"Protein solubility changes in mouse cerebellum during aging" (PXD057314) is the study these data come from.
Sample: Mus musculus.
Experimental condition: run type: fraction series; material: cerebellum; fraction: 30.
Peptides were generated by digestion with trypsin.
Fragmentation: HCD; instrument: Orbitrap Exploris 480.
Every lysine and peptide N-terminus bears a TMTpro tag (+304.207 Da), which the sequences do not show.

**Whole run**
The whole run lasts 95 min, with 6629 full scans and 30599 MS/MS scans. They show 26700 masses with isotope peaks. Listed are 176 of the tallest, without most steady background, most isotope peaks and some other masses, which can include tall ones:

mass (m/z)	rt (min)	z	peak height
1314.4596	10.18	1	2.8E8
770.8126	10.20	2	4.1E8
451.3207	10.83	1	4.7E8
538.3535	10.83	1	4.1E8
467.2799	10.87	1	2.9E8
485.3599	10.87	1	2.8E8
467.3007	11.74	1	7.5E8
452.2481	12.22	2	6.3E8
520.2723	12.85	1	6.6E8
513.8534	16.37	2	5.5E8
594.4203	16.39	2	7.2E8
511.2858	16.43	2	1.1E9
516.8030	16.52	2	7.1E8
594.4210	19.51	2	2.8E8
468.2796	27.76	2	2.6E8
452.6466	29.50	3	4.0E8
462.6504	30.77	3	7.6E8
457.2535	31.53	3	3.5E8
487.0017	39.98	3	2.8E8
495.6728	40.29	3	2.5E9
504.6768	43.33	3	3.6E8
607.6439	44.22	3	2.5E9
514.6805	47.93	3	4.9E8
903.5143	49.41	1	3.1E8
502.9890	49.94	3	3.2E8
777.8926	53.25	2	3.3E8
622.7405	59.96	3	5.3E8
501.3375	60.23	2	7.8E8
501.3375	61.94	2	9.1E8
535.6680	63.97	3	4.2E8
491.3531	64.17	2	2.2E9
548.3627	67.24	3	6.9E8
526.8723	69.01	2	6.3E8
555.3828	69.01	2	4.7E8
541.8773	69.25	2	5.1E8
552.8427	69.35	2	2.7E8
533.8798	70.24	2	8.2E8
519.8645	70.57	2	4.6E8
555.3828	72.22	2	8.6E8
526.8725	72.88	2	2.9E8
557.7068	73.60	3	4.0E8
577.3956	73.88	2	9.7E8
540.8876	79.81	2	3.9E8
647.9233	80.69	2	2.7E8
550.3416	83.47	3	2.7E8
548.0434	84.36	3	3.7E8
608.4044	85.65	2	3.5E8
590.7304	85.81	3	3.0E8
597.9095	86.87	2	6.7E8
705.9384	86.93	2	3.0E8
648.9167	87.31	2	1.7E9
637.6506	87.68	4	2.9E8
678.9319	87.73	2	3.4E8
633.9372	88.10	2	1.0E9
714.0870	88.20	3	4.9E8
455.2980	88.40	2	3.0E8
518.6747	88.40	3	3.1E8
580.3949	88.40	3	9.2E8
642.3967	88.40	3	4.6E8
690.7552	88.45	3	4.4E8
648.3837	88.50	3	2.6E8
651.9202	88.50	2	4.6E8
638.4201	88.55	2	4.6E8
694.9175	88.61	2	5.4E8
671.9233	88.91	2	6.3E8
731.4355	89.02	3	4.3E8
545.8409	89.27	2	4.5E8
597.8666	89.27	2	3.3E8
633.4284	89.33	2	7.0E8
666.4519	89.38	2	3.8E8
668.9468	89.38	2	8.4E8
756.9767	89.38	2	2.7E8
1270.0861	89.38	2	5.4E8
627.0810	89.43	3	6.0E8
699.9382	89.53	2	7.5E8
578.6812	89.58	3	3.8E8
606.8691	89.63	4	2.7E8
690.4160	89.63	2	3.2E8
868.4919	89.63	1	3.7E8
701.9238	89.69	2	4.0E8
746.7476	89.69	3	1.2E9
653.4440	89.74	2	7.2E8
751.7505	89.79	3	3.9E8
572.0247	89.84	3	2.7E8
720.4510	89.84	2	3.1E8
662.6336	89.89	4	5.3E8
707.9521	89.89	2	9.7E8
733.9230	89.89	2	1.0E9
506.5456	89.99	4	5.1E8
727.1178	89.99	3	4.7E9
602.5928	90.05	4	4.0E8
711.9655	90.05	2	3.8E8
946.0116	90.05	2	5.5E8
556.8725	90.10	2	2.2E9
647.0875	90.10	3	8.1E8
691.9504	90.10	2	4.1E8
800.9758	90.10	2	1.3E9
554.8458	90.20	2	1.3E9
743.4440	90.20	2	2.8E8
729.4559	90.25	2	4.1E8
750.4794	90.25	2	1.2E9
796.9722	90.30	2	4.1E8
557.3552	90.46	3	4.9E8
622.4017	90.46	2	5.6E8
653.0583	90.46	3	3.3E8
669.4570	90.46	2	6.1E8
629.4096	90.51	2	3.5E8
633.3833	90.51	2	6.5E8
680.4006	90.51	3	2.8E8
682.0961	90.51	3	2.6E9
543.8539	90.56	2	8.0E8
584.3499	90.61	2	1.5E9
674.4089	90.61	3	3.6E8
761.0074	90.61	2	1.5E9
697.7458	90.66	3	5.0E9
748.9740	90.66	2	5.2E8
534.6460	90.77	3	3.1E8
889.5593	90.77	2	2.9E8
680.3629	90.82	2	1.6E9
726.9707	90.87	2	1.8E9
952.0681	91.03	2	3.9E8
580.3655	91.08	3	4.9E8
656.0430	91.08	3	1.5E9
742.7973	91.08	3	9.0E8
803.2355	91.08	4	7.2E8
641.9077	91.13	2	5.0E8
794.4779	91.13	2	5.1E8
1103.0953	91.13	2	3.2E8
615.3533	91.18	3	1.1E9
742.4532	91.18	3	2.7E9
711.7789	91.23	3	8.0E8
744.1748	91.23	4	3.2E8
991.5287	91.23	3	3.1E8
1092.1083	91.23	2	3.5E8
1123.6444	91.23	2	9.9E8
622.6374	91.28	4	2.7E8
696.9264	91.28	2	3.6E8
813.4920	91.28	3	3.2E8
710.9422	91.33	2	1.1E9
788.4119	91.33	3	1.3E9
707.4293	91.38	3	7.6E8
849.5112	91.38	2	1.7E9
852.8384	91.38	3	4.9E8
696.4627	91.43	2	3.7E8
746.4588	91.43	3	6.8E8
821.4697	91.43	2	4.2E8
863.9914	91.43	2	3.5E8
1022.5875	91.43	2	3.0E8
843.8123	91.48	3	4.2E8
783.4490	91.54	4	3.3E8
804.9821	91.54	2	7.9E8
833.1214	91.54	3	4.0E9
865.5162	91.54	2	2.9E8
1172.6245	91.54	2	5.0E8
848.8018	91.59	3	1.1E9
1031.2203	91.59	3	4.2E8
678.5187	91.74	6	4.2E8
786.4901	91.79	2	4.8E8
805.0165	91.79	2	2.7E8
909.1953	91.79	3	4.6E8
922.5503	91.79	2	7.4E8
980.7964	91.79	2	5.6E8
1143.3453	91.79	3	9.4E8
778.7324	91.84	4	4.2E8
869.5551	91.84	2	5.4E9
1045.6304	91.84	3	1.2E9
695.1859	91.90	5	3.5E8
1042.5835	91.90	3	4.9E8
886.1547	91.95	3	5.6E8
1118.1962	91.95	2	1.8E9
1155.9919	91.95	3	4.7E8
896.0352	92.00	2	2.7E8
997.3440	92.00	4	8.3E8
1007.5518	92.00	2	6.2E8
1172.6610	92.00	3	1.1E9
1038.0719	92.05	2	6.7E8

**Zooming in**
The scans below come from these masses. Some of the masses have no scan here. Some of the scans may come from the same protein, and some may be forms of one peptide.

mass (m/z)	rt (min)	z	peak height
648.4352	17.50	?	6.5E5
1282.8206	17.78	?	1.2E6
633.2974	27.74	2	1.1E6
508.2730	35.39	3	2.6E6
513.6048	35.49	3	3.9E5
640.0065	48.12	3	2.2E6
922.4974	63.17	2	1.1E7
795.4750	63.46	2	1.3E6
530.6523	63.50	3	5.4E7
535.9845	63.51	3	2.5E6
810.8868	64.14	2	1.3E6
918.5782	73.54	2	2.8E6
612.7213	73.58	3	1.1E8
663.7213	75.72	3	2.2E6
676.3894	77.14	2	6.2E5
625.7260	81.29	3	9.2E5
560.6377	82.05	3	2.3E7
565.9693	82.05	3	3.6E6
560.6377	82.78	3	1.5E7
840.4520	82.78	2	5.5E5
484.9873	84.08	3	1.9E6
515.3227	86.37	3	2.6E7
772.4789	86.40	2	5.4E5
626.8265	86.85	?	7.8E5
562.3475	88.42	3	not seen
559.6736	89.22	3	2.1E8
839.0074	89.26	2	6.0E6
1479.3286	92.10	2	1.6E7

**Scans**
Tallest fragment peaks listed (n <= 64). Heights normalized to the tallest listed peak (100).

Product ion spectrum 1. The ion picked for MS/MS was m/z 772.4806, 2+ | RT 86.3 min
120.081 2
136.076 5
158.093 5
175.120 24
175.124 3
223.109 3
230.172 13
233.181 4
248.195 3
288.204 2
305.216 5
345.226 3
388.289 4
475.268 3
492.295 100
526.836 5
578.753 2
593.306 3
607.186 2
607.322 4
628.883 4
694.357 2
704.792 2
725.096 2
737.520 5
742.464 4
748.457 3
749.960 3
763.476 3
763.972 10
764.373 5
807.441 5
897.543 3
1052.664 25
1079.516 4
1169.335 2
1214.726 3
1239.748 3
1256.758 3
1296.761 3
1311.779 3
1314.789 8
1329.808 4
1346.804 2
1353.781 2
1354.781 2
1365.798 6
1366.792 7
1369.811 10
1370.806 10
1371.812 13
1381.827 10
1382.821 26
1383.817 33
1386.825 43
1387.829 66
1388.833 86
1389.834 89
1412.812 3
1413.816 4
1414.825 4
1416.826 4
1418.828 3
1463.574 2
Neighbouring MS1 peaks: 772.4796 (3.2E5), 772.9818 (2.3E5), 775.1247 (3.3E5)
Peptide: KLSDFGIR
Assignment confidence: secure
From: SUMO-activating enzyme subunit 2 (Uba2, Q9Z1F9)
Fragment assignments: 120.081 Imm-F; 158.093 y1-NH3; 175.120 y1; 288.204 y2; 305.216 tag ion; 345.226 y3; 475.268 y4-NH3; 492.295 y4; 526.836 b4²⁺; 607.322 y5; 628.883 b6²⁺; 694.357 y6; 737.520 b1; 763.476 p-H2O²⁺; 763.972 p-NH3²⁺; 807.441 y7; 1052.664 b4; 1256.758 b6

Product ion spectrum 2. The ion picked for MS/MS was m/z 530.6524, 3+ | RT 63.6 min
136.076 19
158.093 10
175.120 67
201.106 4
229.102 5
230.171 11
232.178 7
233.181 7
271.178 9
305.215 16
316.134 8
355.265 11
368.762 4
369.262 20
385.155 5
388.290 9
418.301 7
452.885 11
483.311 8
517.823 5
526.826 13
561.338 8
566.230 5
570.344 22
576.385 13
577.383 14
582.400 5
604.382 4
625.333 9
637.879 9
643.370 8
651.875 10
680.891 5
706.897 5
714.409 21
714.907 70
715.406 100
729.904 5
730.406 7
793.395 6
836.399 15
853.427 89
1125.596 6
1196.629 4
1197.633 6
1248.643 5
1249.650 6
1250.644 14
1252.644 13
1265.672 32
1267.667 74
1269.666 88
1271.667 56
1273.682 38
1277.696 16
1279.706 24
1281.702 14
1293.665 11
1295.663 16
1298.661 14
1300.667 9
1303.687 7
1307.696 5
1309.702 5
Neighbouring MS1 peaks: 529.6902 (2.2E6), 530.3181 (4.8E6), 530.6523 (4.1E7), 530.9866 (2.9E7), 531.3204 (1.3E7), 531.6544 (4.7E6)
Peptide: KPMSSYLR
Assignment confidence: secure
From: Transcription factor A, mitochondrial (Tfam, P40630)
Fragment assignments: 136.076 Imm-Y; 158.093 y1-NH3; 175.120 y1; 271.178 y2-NH3; 305.215 tag ion; 316.134 int PMS; 369.262 b1²⁺; 483.311 b3²⁺; 517.823 b4-H2O²⁺; 526.826 b4²⁺; 561.338 b5-H2O²⁺; 566.230 int PMSSY; 570.344 b5²⁺; 625.333 y5; 651.875 b6²⁺; 836.399 y7-NH3; 853.427 y7

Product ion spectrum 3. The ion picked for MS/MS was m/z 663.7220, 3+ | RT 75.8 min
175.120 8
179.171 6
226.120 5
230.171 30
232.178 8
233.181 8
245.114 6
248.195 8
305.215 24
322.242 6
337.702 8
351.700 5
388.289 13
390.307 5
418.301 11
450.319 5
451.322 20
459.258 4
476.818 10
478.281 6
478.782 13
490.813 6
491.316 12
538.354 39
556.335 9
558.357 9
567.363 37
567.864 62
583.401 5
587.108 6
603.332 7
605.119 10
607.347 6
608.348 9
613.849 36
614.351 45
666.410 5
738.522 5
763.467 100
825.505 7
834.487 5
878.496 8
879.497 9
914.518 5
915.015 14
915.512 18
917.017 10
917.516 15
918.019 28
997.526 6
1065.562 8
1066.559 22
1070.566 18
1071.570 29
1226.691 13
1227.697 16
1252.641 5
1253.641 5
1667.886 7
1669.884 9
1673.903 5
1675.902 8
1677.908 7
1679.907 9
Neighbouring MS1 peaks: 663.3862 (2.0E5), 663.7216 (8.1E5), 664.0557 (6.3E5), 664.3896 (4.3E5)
Peptide: KGWMDPQSK
Assignment confidence: secure
From: P2X purinoceptor 7 (P2rx7, Q9Z1M0)
Fragment assignments: 305.215 tag ion; 451.322 y1; 490.813 b3²⁺; 538.354 y2; 556.335 b4²⁺; 613.849 b5²⁺; 614.351 b5²⁺ M+1; 666.410 y3; 763.467 y4; 878.496 y5; 1226.691 b5; 1227.697 b5 M+1; 1252.641 y8; 1253.641 y8 M+1

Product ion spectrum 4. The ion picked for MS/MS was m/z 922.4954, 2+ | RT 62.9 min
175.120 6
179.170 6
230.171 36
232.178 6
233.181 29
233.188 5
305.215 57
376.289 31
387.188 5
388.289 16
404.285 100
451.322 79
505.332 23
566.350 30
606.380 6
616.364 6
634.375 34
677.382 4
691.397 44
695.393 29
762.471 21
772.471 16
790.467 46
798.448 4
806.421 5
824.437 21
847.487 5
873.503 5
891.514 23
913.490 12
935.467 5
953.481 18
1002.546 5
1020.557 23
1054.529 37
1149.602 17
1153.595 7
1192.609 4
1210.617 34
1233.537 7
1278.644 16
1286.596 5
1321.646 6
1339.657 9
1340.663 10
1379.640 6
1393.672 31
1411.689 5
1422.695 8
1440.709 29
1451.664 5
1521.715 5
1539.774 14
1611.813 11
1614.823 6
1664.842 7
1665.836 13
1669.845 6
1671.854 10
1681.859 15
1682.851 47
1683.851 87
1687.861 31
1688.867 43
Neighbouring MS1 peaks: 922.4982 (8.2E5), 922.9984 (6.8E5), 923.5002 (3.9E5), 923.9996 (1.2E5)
Peptide: VTEGVTEEEDK
Assignment confidence: secure
From: Neurofilament heavy polypeptide (Nefh, P19246)
Fragment assignments: 305.215 tag ion; 376.289 a1; 387.188 int TEGV; 404.285 b1; 451.322 y1; 505.332 b2; 566.350 y2; 606.380 a3; 616.364 b3-H2O; 634.375 b3; 677.382 y3-H2O; 691.397 b4; 695.393 y3; 762.471 a5; 790.467 b5; 806.421 y4-H2O; 824.437 y4; 873.503 b6-H2O; 891.514 b6; 913.490 p-H2O²⁺; 935.467 y5-H2O; 953.481 y5; 1002.546 b7-H2O; 1020.557 b7; 1054.529 y6; 1149.602 b8; 1153.595 y7; 1192.609 y8-H2O; 1210.617 y8; 1278.644 b9; 1321.646 y9-H2O; 1339.657 y9; 1340.663 y9 M+1; 1393.672 b10; 1422.695 y10-H2O; 1440.709 y10

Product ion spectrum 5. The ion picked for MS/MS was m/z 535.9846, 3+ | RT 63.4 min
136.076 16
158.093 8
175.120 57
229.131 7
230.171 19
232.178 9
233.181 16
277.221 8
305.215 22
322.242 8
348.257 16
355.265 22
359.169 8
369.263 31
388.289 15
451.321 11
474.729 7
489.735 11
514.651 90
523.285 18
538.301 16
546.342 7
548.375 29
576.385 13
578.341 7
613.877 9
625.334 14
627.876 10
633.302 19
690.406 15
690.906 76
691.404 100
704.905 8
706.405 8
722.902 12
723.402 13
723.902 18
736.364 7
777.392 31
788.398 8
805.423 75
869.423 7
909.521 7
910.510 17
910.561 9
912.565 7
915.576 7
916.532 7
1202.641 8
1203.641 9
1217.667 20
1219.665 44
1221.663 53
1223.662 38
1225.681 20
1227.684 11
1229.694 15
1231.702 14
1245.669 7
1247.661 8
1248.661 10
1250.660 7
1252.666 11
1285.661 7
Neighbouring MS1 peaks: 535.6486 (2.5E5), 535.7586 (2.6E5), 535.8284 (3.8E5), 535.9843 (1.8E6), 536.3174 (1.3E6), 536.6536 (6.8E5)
Against scan 2, this peptide measures about 16.00 Da heavier. The peaks in common include that scan's b1²⁺, y1 and y5. Shifted by that mass, divided by the ion's charge: that scan's b5²⁺ to 578.341, y7 to 869.423.
Peptide: KPM(ox)SSYLR
Assignment confidence: probable
From: Transcription factor A, mitochondrial (Tfam, P40630)
Fragment assignments: 136.076 Imm-Y; 158.093 y1-NH3; 175.120 y1; 305.215 tag ion; 369.263 b1²⁺; 514.651 p-CH4SO³⁺; 538.301 y4; 578.341 b5²⁺; 625.334 y5; 805.423 y7-CH4SO; 869.423 y7

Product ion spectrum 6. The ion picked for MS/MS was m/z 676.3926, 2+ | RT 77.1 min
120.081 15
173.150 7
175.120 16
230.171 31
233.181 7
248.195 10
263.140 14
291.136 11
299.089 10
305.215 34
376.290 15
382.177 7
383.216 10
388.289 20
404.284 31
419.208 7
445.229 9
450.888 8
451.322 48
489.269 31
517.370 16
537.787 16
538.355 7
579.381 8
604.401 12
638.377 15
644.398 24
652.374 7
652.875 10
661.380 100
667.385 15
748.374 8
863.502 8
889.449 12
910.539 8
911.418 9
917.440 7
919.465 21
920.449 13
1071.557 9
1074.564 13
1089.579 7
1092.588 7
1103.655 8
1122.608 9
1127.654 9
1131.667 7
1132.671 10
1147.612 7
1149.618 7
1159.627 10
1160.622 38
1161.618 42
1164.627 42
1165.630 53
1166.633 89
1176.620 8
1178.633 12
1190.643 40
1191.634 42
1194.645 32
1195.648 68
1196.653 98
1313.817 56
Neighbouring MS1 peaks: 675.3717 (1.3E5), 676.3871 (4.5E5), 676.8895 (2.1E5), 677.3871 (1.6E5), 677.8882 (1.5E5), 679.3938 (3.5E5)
Peptide: VLSMQVQSR
Assignment confidence: probable
From: Inactive serine protease PAMR1 (Pamr1, Q8BU25)
Fragment assignments: 175.120 y1; 305.215 tag ion; 376.290 a1; 404.284 b1; 517.370 b2; 604.401 b3; 667.385 p-H2O²⁺; 748.374 y6; 863.502 b5

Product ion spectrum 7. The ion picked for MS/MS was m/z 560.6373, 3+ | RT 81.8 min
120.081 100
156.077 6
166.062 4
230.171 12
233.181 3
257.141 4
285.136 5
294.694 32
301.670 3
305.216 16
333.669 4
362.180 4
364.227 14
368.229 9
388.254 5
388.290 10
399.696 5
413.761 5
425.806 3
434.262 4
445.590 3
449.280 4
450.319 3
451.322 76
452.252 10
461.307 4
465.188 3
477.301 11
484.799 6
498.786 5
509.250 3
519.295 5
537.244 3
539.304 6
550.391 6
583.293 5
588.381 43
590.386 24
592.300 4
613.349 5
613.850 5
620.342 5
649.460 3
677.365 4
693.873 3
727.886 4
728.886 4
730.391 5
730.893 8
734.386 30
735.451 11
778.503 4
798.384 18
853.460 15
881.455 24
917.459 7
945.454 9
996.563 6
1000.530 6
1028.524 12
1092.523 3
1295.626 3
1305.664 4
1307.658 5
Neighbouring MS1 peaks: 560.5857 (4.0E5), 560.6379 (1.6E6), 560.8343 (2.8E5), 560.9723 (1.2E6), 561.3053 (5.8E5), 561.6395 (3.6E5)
Peptide: M(ox)MTGGFFHK
Assignment confidence: secure
From: 4-aminobutyrate aminotransferase, mitochondrial (Abat, P61922)
Fragment assignments: 120.081 Imm-F; 257.141 int FH-CO; 285.136 int FH; 294.694 y2²⁺; 305.216 tag ion; 368.229 y3²⁺; 451.322 y1; 452.252 b1; 498.786 y6²⁺; 519.295 b2-CH4SO; 539.304 p-CH4SO³⁺; 583.293 b2; 588.381 y2; 620.342 b3-CH4SO; 677.365 b4-CH4SO; 734.386 b5-CH4SO; 735.451 y3; 798.384 b5; 881.455 b6-CH4SO; 917.459 a6; 945.454 b6; 996.563 y6; 1028.524 b7-CH4SO; 1092.523 b7

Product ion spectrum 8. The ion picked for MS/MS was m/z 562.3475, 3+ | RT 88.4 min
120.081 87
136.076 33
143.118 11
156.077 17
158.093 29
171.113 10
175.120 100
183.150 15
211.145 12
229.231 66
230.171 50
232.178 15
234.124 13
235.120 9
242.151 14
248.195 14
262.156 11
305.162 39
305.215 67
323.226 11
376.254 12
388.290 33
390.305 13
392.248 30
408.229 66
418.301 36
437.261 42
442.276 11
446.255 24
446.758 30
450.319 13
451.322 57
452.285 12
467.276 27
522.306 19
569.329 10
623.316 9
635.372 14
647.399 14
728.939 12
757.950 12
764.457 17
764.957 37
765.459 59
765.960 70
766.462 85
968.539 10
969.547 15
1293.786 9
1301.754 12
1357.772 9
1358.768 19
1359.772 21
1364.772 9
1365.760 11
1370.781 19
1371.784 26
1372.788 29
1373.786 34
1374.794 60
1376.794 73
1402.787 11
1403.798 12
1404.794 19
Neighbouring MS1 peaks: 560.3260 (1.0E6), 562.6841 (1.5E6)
Peptide: SPIKESLFR
Assignment confidence: probable
From: Golgin subfamily A member 4 (Golga4, Q91VW5)
Fragment assignments: 120.081 Imm-F; 158.093 y1-NH3; 175.120 y1; 305.162 y2-NH3; 305.215 tag ion; 392.248 b1; 522.306 y4; 647.399 y8²⁺; 1293.786 y8

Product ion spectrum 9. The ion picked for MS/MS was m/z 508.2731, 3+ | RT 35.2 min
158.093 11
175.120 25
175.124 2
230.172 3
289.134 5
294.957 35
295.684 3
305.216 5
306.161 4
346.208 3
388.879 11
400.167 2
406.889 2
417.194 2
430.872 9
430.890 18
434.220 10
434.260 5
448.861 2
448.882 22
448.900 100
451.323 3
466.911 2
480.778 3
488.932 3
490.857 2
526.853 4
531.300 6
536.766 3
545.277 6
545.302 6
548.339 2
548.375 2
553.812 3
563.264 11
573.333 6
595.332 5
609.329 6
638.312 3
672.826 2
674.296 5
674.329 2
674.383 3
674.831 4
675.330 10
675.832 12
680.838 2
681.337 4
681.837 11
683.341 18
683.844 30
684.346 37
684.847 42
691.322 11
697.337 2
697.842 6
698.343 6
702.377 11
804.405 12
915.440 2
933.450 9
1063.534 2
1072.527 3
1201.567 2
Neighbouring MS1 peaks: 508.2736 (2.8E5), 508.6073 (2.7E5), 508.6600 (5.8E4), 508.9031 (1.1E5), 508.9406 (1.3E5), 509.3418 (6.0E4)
Peptide: ERELQEQMR
Assignment confidence: secure
From: Golgin subfamily A member 4 (Golga4, Q91VW5)
Fragment assignments: 158.093 y1-NH3; 175.120 y1; 289.134 y2-NH3; 295.684 b2²⁺; 305.216 tag ion; 306.161 y2; 417.194 y3-NH3; 434.220 y3; 434.260 b1; 480.778 b5²⁺; 536.766 y8-NH3²⁺; 545.277 y8²⁺; 545.302 b6²⁺; 563.264 y4; 573.333 b2-NH3; 609.329 b7²⁺; 674.296 y5-NH3; 691.322 y5; 702.377 b3-NH3; 804.405 y6; 915.440 y7-H2O; 933.450 y7; 1072.527 y8-NH3

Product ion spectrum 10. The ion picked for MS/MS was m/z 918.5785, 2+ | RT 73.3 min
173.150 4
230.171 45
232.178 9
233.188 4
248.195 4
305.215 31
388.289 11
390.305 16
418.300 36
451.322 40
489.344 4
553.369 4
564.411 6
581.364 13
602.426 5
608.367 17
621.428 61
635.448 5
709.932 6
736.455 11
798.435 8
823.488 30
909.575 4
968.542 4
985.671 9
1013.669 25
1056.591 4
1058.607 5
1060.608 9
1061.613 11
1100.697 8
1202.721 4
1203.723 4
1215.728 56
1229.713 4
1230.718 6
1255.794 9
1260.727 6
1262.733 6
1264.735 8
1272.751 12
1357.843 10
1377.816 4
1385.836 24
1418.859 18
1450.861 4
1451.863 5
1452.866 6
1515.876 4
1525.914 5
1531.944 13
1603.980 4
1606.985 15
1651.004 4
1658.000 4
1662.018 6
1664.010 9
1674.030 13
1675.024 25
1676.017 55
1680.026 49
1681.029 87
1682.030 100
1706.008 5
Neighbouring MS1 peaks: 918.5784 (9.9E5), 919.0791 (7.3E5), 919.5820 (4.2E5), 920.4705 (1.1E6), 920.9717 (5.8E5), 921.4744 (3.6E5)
Peptide: IYKSDGIK
Assignment confidence: secure
From: ADP/ATP translocase 2 (Slc25a5, P51881)
Fragment assignments: 305.215 tag ion; 390.305 a1; 418.300 b1; 451.322 y1; 553.369 a2; 564.411 y2; 581.364 b2; 608.367 b5²⁺; 621.428 y3; 709.932 y7²⁺; 736.455 y4; 798.435 int YKSD; 823.488 y5; 909.575 p-H2O²⁺; 985.671 a3; 1013.669 b3; 1100.697 b4; 1215.728 b5; 1255.794 y6; 1272.751 b6; 1357.843 a7; 1385.836 b7; 1418.859 y7

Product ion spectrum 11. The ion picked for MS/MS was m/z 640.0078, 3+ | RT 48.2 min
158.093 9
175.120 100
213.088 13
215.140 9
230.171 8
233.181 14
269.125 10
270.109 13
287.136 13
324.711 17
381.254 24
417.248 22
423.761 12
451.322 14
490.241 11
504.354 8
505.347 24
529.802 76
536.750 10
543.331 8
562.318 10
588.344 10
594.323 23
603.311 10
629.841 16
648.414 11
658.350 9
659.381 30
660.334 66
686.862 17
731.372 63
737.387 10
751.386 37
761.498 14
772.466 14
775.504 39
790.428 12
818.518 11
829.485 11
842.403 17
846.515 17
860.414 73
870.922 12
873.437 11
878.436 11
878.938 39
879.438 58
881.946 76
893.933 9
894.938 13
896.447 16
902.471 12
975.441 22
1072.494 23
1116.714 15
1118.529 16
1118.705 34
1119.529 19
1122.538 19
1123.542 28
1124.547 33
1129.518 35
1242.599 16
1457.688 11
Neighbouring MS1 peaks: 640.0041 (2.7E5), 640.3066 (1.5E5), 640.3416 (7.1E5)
Peptide: RGSALGPDEAGGELER
Assignment confidence: secure
From: Liprin-alpha-3 (Ppfia3, P60469)
Fragment assignments: 158.093 y1-NH3; 175.120 y1; 213.088 int PD; 270.109 int GPD; 287.136 y2-NH3; 417.248 y3; 423.761 b6²⁺; 529.802 b8²⁺; 536.750 y10²⁺; 588.344 b3-NH3; 594.323 b9²⁺; 603.311 y5; 629.841 b10²⁺; 658.350 b11²⁺; 659.381 b4-NH3; 660.334 y6; 686.862 b12²⁺; 731.372 y7; 751.386 b13²⁺; 772.466 b5-NH3; 818.518 a6; 829.485 b6-NH3; 842.403 y8-H2O; 846.515 b6; 860.414 y8; 975.441 y9; 1072.494 y10; 1129.518 y11; 1242.599 y12; 1457.688 y15

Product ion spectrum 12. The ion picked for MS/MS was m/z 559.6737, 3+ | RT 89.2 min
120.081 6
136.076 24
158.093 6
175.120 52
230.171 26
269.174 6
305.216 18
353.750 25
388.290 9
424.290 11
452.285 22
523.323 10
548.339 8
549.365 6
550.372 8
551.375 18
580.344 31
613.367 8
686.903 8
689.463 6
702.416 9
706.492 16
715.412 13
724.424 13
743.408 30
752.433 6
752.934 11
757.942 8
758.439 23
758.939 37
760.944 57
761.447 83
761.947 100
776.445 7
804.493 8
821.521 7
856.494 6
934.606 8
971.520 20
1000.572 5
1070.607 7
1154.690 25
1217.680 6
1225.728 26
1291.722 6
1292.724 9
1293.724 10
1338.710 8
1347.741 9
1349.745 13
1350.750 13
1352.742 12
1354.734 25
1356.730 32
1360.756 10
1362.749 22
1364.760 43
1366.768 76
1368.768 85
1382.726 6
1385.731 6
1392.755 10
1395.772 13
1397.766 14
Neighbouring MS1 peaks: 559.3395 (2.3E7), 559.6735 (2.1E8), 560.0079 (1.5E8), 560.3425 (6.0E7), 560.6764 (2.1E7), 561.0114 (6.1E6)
Peptide: FAGYIDKVR
Assignment confidence: secure
From: Neurofilament heavy polypeptide (Nefh, P19246)
Fragment assignments: 120.081 Imm-F; 136.076 Imm-Y; 158.093 y1-NH3; 175.120 y1; 305.216 tag ion; 353.750 y3²⁺; 424.290 a1; 452.285 b1; 523.323 b2; 580.344 b3; 613.367 y8²⁺; 689.463 y3-NH3; 702.416 b7²⁺; 706.492 y3; 715.412 a4; 743.408 b4; 804.493 y4-NH3; 821.521 y4; 856.494 b5; 934.606 y5; 971.520 b6; 1154.690 y7; 1225.728 y8

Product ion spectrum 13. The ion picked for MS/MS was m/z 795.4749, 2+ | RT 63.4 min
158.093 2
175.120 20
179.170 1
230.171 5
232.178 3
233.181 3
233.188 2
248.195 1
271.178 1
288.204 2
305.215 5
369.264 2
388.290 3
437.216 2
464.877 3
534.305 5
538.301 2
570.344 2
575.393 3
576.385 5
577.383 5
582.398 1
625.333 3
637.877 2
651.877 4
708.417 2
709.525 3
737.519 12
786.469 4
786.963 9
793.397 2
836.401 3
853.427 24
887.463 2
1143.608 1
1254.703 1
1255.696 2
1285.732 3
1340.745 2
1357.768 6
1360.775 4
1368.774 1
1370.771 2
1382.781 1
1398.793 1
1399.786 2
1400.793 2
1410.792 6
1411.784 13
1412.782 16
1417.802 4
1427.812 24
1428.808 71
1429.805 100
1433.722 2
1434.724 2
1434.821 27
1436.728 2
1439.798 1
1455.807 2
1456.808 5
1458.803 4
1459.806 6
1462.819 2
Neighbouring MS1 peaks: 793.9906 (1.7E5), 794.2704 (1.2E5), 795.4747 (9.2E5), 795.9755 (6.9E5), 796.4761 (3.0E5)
Same neutral mass as scan 2, in a different charge state and at about the same time. Shared peaks include that scan's b5²⁺, b6²⁺, y1, y5 and y7.
Peptide: KPMSSYLR
Assignment confidence: secure
From: Transcription factor A, mitochondrial (Tfam, P40630)
Fragment assignments: 158.093 y1-NH3; 175.120 y1; 271.178 y2-NH3; 288.204 y2; 305.215 tag ion; 538.301 y4; 570.344 b5²⁺; 625.333 y5; 651.877 b6²⁺; 708.417 b7²⁺; 709.525 a1; 737.519 b1; 786.469 p-H2O²⁺; 786.963 p-NH3²⁺; 836.401 y7-NH3; 853.427 y7; 1398.793 b7-NH3; 1399.786 b7-NH3 M+1; 1400.793 b7-NH3 M+2

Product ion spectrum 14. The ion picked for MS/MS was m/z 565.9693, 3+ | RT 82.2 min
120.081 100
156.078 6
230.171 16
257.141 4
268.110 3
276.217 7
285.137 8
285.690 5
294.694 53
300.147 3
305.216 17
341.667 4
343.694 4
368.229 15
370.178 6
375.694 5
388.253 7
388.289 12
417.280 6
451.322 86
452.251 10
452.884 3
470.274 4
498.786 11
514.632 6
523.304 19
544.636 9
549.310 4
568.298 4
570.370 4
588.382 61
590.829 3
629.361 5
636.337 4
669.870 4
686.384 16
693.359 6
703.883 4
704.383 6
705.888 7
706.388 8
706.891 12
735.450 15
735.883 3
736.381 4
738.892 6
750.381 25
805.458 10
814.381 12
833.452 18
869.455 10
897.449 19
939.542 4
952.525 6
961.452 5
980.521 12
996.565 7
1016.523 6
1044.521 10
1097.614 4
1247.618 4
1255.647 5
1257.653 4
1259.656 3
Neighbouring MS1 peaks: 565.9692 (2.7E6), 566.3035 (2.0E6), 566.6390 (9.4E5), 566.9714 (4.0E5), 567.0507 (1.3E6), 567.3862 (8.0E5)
Relative to scan 7, the neutral mass is about 16.00 Da heavier. The peaks in common include that scan's b1, y1, y2, y2²⁺, y3, y3²⁺, y6 and y6²⁺. Shifted by that mass: scan 7's b5 to 814.381, b6 to 961.452.
Peptide: M(ox)M(ox)TGGFFHK
Assignment confidence: secure
From: 4-aminobutyrate aminotransferase, mitochondrial (Abat, P61922)
Fragment assignments: 120.081 Imm-F; 257.141 int FH-CO; 285.137 int FH; 294.694 y2²⁺; 305.216 tag ion; 368.229 y3²⁺; 451.322 y1; 452.251 b1; 470.274 y5²⁺; 498.786 y6²⁺; 544.636 p-CH4SO³⁺; 549.310 y7²⁺; 570.370 y2-H2O; 588.382 y2; 636.337 b3-CH4SO; 693.359 b4-CH4SO; 735.450 y3; 750.381 b5-CH4SO; 814.381 b5; 897.449 b6-CH4SO; 939.542 y5; 961.452 b6; 996.565 y6; 1044.521 b7-CH4SO; 1097.614 y7

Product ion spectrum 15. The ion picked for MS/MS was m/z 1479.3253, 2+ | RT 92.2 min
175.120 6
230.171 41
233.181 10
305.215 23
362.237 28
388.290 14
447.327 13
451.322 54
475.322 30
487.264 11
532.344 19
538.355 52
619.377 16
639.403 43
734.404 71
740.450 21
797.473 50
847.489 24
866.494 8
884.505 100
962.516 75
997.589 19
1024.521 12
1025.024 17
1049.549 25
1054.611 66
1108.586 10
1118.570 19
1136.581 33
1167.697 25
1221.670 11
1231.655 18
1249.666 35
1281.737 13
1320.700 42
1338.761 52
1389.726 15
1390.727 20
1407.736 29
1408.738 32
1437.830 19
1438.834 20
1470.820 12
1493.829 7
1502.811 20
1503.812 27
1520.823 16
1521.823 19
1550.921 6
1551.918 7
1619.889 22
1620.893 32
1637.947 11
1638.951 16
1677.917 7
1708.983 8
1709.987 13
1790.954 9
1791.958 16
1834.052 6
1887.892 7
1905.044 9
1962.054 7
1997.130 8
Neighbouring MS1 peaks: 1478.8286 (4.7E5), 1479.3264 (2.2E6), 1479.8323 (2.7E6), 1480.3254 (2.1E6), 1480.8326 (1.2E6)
Peptide: GLGSDLDSSLASLVGNLGISGTTSK
Assignment confidence: secure
From: Clathrin coat assembly protein AP180 (Snap91, Q61548)
Fragment assignments: 305.215 tag ion; 362.237 b1; 447.327 a2; 451.322 y1; 475.322 b2; 532.344 b3; 538.355 y2; 619.377 b4; 639.403 y3; 734.404 b5; 740.450 y4; 797.473 y5; 847.489 b6; 866.494 y6-H2O; 884.505 y6; 962.516 b7; 997.589 y7; 1049.549 b8; 1054.611 y8; 1108.586 a9; 1118.570 b9-H2O; 1136.581 b9; 1167.697 y9; 1221.670 a10; 1231.655 b10-H2O; 1249.666 b10; 1281.737 y10; 1320.700 b11; 1338.761 y11; 1389.726 b12-H2O; 1390.727 b12-H2O M+1; 1407.736 b12; 1408.738 b12 M+1; 1437.830 y12; 1438.834 y12 M+1; 1470.820 p-NH3²⁺; 1502.811 b13-H2O; 1503.812 b13-H2O M+1; 1520.823 b13; 1521.823 b13 M+1; 1550.921 y13; 1551.918 y13 M+1; 1619.889 b14; 1620.893 b14 M+1; 1637.947 y14; 1638.951 y14 M+1; 1708.983 y15; 1709.987 y15 M+1; 1790.954 b16; 1791.958 b16 M+1

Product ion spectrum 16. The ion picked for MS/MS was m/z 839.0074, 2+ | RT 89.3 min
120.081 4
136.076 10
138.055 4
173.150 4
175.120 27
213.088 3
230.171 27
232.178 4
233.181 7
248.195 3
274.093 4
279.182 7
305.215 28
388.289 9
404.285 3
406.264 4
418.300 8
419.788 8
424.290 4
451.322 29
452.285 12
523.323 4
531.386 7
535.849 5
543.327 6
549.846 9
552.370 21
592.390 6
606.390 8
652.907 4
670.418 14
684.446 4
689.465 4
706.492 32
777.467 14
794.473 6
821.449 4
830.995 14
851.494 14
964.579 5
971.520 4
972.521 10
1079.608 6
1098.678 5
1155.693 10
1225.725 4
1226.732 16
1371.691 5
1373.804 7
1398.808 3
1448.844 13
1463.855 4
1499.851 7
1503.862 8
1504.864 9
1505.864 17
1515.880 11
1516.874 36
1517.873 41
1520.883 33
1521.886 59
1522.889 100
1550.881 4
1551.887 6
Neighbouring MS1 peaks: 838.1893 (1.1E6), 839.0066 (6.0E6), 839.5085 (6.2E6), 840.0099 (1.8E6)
The same neutral mass as scan 12, at another charge and at about the same time. The peaks in common include that scan's b1, b2, b6, y1, y3 and y8.
Peptide: FAGYIDKVR
Assignment confidence: probable
From: Neurofilament heavy polypeptide (Nefh, P19246)
Fragment assignments: 120.081 Imm-F; 136.076 Imm-Y; 175.120 y1; 305.215 tag ion; 424.290 a1; 452.285 b1; 523.323 b2; 689.465 y3-NH3; 706.492 y3; 971.520 b6; 1225.725 y8

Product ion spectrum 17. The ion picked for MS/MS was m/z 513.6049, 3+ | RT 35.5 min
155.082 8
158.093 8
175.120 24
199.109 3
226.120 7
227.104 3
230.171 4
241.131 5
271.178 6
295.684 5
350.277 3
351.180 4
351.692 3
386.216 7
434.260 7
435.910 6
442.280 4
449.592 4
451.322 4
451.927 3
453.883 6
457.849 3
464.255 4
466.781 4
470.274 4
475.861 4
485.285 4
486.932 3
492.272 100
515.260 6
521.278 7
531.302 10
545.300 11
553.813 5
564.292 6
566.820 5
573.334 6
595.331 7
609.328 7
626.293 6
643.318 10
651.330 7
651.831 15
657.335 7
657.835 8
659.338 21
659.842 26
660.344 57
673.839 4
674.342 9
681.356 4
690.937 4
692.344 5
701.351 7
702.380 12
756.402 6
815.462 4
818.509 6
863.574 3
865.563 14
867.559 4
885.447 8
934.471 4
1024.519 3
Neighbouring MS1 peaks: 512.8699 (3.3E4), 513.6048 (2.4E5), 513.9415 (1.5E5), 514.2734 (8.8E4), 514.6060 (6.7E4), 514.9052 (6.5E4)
Against scan 9, this peptide measures about 16.00 Da heavier. Shared peaks include scan 9's b1, b2²⁺, b6²⁺, b7²⁺ and y1.
Peptide: ERELQEQM(ox)R
Assignment confidence: probable
From: Golgin subfamily A member 4 (Golga4, Q91VW5)
Fragment assignments: 158.093 y1-NH3; 175.120 y1; 295.684 b2²⁺; 351.692 b3-NH3²⁺; 386.216 y3-CH4SO; 434.260 b1; 492.272 p-CH4SO³⁺; 515.260 y4-CH4SO; 545.300 b6²⁺; 573.334 b2-NH3; 609.328 b7²⁺; 643.318 y5-CH4SO; 673.839 b8-H2O²⁺; 702.380 b3-NH3; 756.402 y6-CH4SO; 815.462 b4-NH3; 885.447 y7-CH4SO

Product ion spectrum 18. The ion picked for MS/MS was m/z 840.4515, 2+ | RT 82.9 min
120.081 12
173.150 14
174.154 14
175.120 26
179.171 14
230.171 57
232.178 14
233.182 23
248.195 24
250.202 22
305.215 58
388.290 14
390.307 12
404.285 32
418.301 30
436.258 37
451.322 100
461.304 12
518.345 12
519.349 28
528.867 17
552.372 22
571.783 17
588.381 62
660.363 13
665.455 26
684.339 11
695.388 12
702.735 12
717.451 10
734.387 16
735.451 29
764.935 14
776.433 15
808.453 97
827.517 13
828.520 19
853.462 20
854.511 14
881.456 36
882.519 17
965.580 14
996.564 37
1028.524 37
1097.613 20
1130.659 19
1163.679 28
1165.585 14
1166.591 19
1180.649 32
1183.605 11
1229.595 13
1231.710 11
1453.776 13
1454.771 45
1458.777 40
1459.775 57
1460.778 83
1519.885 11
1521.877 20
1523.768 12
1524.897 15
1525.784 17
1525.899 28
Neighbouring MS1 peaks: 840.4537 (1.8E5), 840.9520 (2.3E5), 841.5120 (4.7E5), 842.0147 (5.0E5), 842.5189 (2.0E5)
The same neutral mass as scan 7, in a different charge state. A modification may sit on another residue here, which would move the fragments between the two sites. Shared peaks include scan 7's y1, y2, y3 and y6.
Peptide: MM(ox)TGGFFHK
Assignment confidence: probable
From: 4-aminobutyrate aminotransferase, mitochondrial (Abat, P61922)
Fragment assignments: 120.081 Imm-F; 305.215 tag ion; 436.258 b1; 451.322 y1; 588.381 y2; 684.339 b3; 734.387 b5-CH4SO; 735.451 y3; 808.453 p-CH4SO²⁺; 881.456 b6-CH4SO; 882.519 y4; 996.564 y6; 1028.524 b7-CH4SO; 1097.613 y7; 1165.585 b8-CH4SO; 1166.591 b8-CH4SO M+1; 1180.649 y8-CH4SO

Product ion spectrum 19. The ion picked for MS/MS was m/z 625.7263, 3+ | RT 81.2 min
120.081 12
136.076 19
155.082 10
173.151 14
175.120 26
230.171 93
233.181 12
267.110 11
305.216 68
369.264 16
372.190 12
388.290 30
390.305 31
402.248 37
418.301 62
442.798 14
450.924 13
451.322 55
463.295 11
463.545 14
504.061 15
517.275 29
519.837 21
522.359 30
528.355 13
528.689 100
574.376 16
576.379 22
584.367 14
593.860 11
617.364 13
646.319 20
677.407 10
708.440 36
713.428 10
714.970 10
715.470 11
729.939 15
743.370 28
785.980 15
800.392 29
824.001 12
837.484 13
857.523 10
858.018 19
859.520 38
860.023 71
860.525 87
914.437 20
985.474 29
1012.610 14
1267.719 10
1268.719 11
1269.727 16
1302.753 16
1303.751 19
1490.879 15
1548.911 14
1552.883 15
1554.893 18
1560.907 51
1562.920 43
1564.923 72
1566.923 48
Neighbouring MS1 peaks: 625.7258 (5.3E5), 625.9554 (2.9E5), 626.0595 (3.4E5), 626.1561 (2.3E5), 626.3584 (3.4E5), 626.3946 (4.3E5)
Peptide: ISTKEWAK
Assignment confidence: secure
From: SUMO-activating enzyme subunit 2 (Uba2, Q9Z1F9)
Fragment assignments: 305.216 tag ion; 390.305 a1; 418.301 b1; 451.322 y1; 522.359 y2; 584.367 b5²⁺; 677.407 b6²⁺; 708.440 y3; 837.484 y4

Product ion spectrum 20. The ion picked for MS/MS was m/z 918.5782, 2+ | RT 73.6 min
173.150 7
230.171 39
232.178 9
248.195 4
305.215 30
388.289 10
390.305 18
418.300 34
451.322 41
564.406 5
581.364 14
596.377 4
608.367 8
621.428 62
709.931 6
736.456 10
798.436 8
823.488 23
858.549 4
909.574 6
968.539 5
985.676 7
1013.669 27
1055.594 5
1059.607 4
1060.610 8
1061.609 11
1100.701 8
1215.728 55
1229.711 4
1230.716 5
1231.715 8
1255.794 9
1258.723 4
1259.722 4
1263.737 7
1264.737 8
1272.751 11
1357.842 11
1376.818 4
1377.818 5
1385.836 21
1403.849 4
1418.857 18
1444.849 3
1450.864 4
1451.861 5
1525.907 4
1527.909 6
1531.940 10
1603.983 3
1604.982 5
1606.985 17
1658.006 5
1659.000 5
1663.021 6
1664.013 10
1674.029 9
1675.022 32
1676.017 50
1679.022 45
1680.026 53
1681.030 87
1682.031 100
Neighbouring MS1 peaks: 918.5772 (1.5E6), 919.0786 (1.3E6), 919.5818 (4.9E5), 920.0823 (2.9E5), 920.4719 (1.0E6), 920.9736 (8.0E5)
Same precursor as scan 10 and at about the same time. Recurring here: scan 10's y1, y2, y3, y4, y5, y6, y7 and y7²⁺.
Peptide: IYKSDGIK
Assignment confidence: secure
From: ADP/ATP translocase 2 (Slc25a5, P51881)
Fragment assignments: 305.215 tag ion; 390.305 a1; 418.300 b1; 451.322 y1; 564.406 y2; 581.364 b2; 608.367 b5²⁺; 621.428 y3; 709.931 y7²⁺; 736.456 y4; 798.436 int YKSD; 823.488 y5; 909.574 p-H2O²⁺; 985.676 a3; 1013.669 b3; 1100.701 b4; 1215.728 b5; 1255.794 y6; 1272.751 b6; 1357.842 a7; 1385.836 b7; 1418.857 y7

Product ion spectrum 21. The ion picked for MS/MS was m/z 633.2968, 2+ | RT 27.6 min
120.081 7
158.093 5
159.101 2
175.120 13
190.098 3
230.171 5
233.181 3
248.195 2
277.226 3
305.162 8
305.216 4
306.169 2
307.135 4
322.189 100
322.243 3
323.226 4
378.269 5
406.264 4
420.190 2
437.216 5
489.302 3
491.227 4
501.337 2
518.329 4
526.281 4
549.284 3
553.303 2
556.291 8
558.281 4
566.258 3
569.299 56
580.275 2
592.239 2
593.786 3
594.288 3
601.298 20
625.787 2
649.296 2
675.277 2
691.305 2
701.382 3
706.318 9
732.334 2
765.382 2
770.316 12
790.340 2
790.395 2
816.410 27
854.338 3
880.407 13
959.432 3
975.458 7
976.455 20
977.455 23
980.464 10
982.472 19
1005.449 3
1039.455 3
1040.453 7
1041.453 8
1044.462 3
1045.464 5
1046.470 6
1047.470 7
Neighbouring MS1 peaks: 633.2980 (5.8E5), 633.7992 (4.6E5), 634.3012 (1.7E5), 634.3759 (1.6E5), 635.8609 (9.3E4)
Peptide: TM(ox)M(ox)EDFR
Assignment confidence: secure
From: Eukaryotic translation initiation factor 3 subunit B (Eif3b, Q8JZQ9)
Fragment assignments: 120.081 Imm-F; 158.093 y1-NH3; 175.120 y1; 305.162 y2-NH3; 305.216 tag ion; 322.189 y2; 378.269 a1; 406.264 b1; 420.190 y3-NH3; 437.216 y3; 489.302 b2-CH4SO; 553.303 b2; 566.258 y4; 601.298 p-CH4SO²⁺; 649.296 y5-CH4SO; 765.382 b4-CH4SO; 880.407 b5-CH4SO

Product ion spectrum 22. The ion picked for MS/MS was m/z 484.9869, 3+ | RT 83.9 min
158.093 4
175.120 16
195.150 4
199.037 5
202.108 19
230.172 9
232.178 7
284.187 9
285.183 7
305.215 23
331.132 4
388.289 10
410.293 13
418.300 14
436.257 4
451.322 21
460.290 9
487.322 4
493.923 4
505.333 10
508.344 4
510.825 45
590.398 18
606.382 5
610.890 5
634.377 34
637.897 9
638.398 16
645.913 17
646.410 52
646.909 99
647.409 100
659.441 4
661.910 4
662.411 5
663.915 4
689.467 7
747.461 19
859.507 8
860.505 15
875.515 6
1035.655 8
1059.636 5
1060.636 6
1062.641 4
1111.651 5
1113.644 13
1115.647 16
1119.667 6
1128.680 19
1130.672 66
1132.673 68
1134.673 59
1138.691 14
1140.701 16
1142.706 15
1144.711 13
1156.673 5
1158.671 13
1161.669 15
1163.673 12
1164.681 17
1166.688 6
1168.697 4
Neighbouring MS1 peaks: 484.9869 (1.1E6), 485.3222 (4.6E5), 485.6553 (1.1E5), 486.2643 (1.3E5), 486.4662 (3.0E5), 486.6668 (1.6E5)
Peptide: LSELVRK
Assignment confidence: probable
From: Transcription factor A, mitochondrial (Tfam, P40630)
Fragment assignments: 305.215 tag ion; 410.293 y4²⁺; 418.300 b1; 451.322 y1; 487.322 b2-H2O; 505.333 b2; 590.398 y2-NH3; 606.382 a3; 634.377 b3; 689.467 y3-NH3; 747.461 b4; 1035.655 y6

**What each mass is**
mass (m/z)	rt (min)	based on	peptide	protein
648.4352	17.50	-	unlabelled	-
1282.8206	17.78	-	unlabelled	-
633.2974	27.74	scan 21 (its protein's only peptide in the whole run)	TM(ox)M(ox)EDFR	Eif3b (rests on one peptide)
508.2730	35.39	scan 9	ERELQEQMR	Golga4
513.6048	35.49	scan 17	ERELQEQM(ox)R	Golga4
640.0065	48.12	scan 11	RGSALGPDEAGGELER	Ppfia3
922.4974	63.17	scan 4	VTEGVTEEEDK	Nefh
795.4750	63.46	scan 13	KPMSSYLR	Tfam
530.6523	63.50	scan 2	KPMSSYLR	Tfam
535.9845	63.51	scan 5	KPM(ox)SSYLR	Tfam
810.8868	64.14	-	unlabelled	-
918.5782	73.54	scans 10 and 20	IYKSDGIK	Slc25a5
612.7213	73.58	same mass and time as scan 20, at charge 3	IYKSDGIK	Slc25a5
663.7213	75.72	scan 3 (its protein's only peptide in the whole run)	KGWMDPQSK	P2rx7 (rests on one peptide)
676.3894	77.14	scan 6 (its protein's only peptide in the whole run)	VLSMQVQSR	Pamr1 (rests on one peptide)
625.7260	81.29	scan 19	ISTKEWAK	Uba2
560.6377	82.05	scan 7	M(ox)MTGGFFHK	Abat
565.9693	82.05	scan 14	M(ox)M(ox)TGGFFHK	Abat
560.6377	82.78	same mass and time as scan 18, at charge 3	MM(ox)TGGFFHK	Abat
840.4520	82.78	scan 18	MM(ox)TGGFFHK	Abat
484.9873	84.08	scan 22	LSELVRK	Tfam
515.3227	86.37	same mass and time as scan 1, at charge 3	KLSDFGIR	Uba2
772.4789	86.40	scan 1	KLSDFGIR	Uba2
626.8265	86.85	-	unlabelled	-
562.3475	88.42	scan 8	SPIKESLFR	Golga4
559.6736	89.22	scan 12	FAGYIDKVR	Nefh
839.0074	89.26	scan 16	FAGYIDKVR	Nefh
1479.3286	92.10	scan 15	GLGSDLDSSLASLVGNLGISGTTSK	Snap91

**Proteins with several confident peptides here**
- Scans 1 and 19: 2 peptides of SUMO-activating enzyme subunit 2 (Uba2, Q9Z1F9). These scans cover residues 238-245 and 503-510 of its 638 residues.
- Scans 2, 5, 13 and 22: 2 peptides of Transcription factor A, mitochondrial (Tfam, P40630). These scans cover residues 51-58 and 76-82 of its 243 residues.
- Scans 4, 12 and 16: 2 peptides of Neurofilament heavy polypeptide (Nefh, P19246). These scans cover residues 106-114 and 464-474 of its 1090 residues.
- Scans 8, 9 and 17: 2 peptides of Golgin subfamily A member 4 (Golga4, Q91VW5). These scans cover residues 100-108 and 524-532 of its 2238 residues.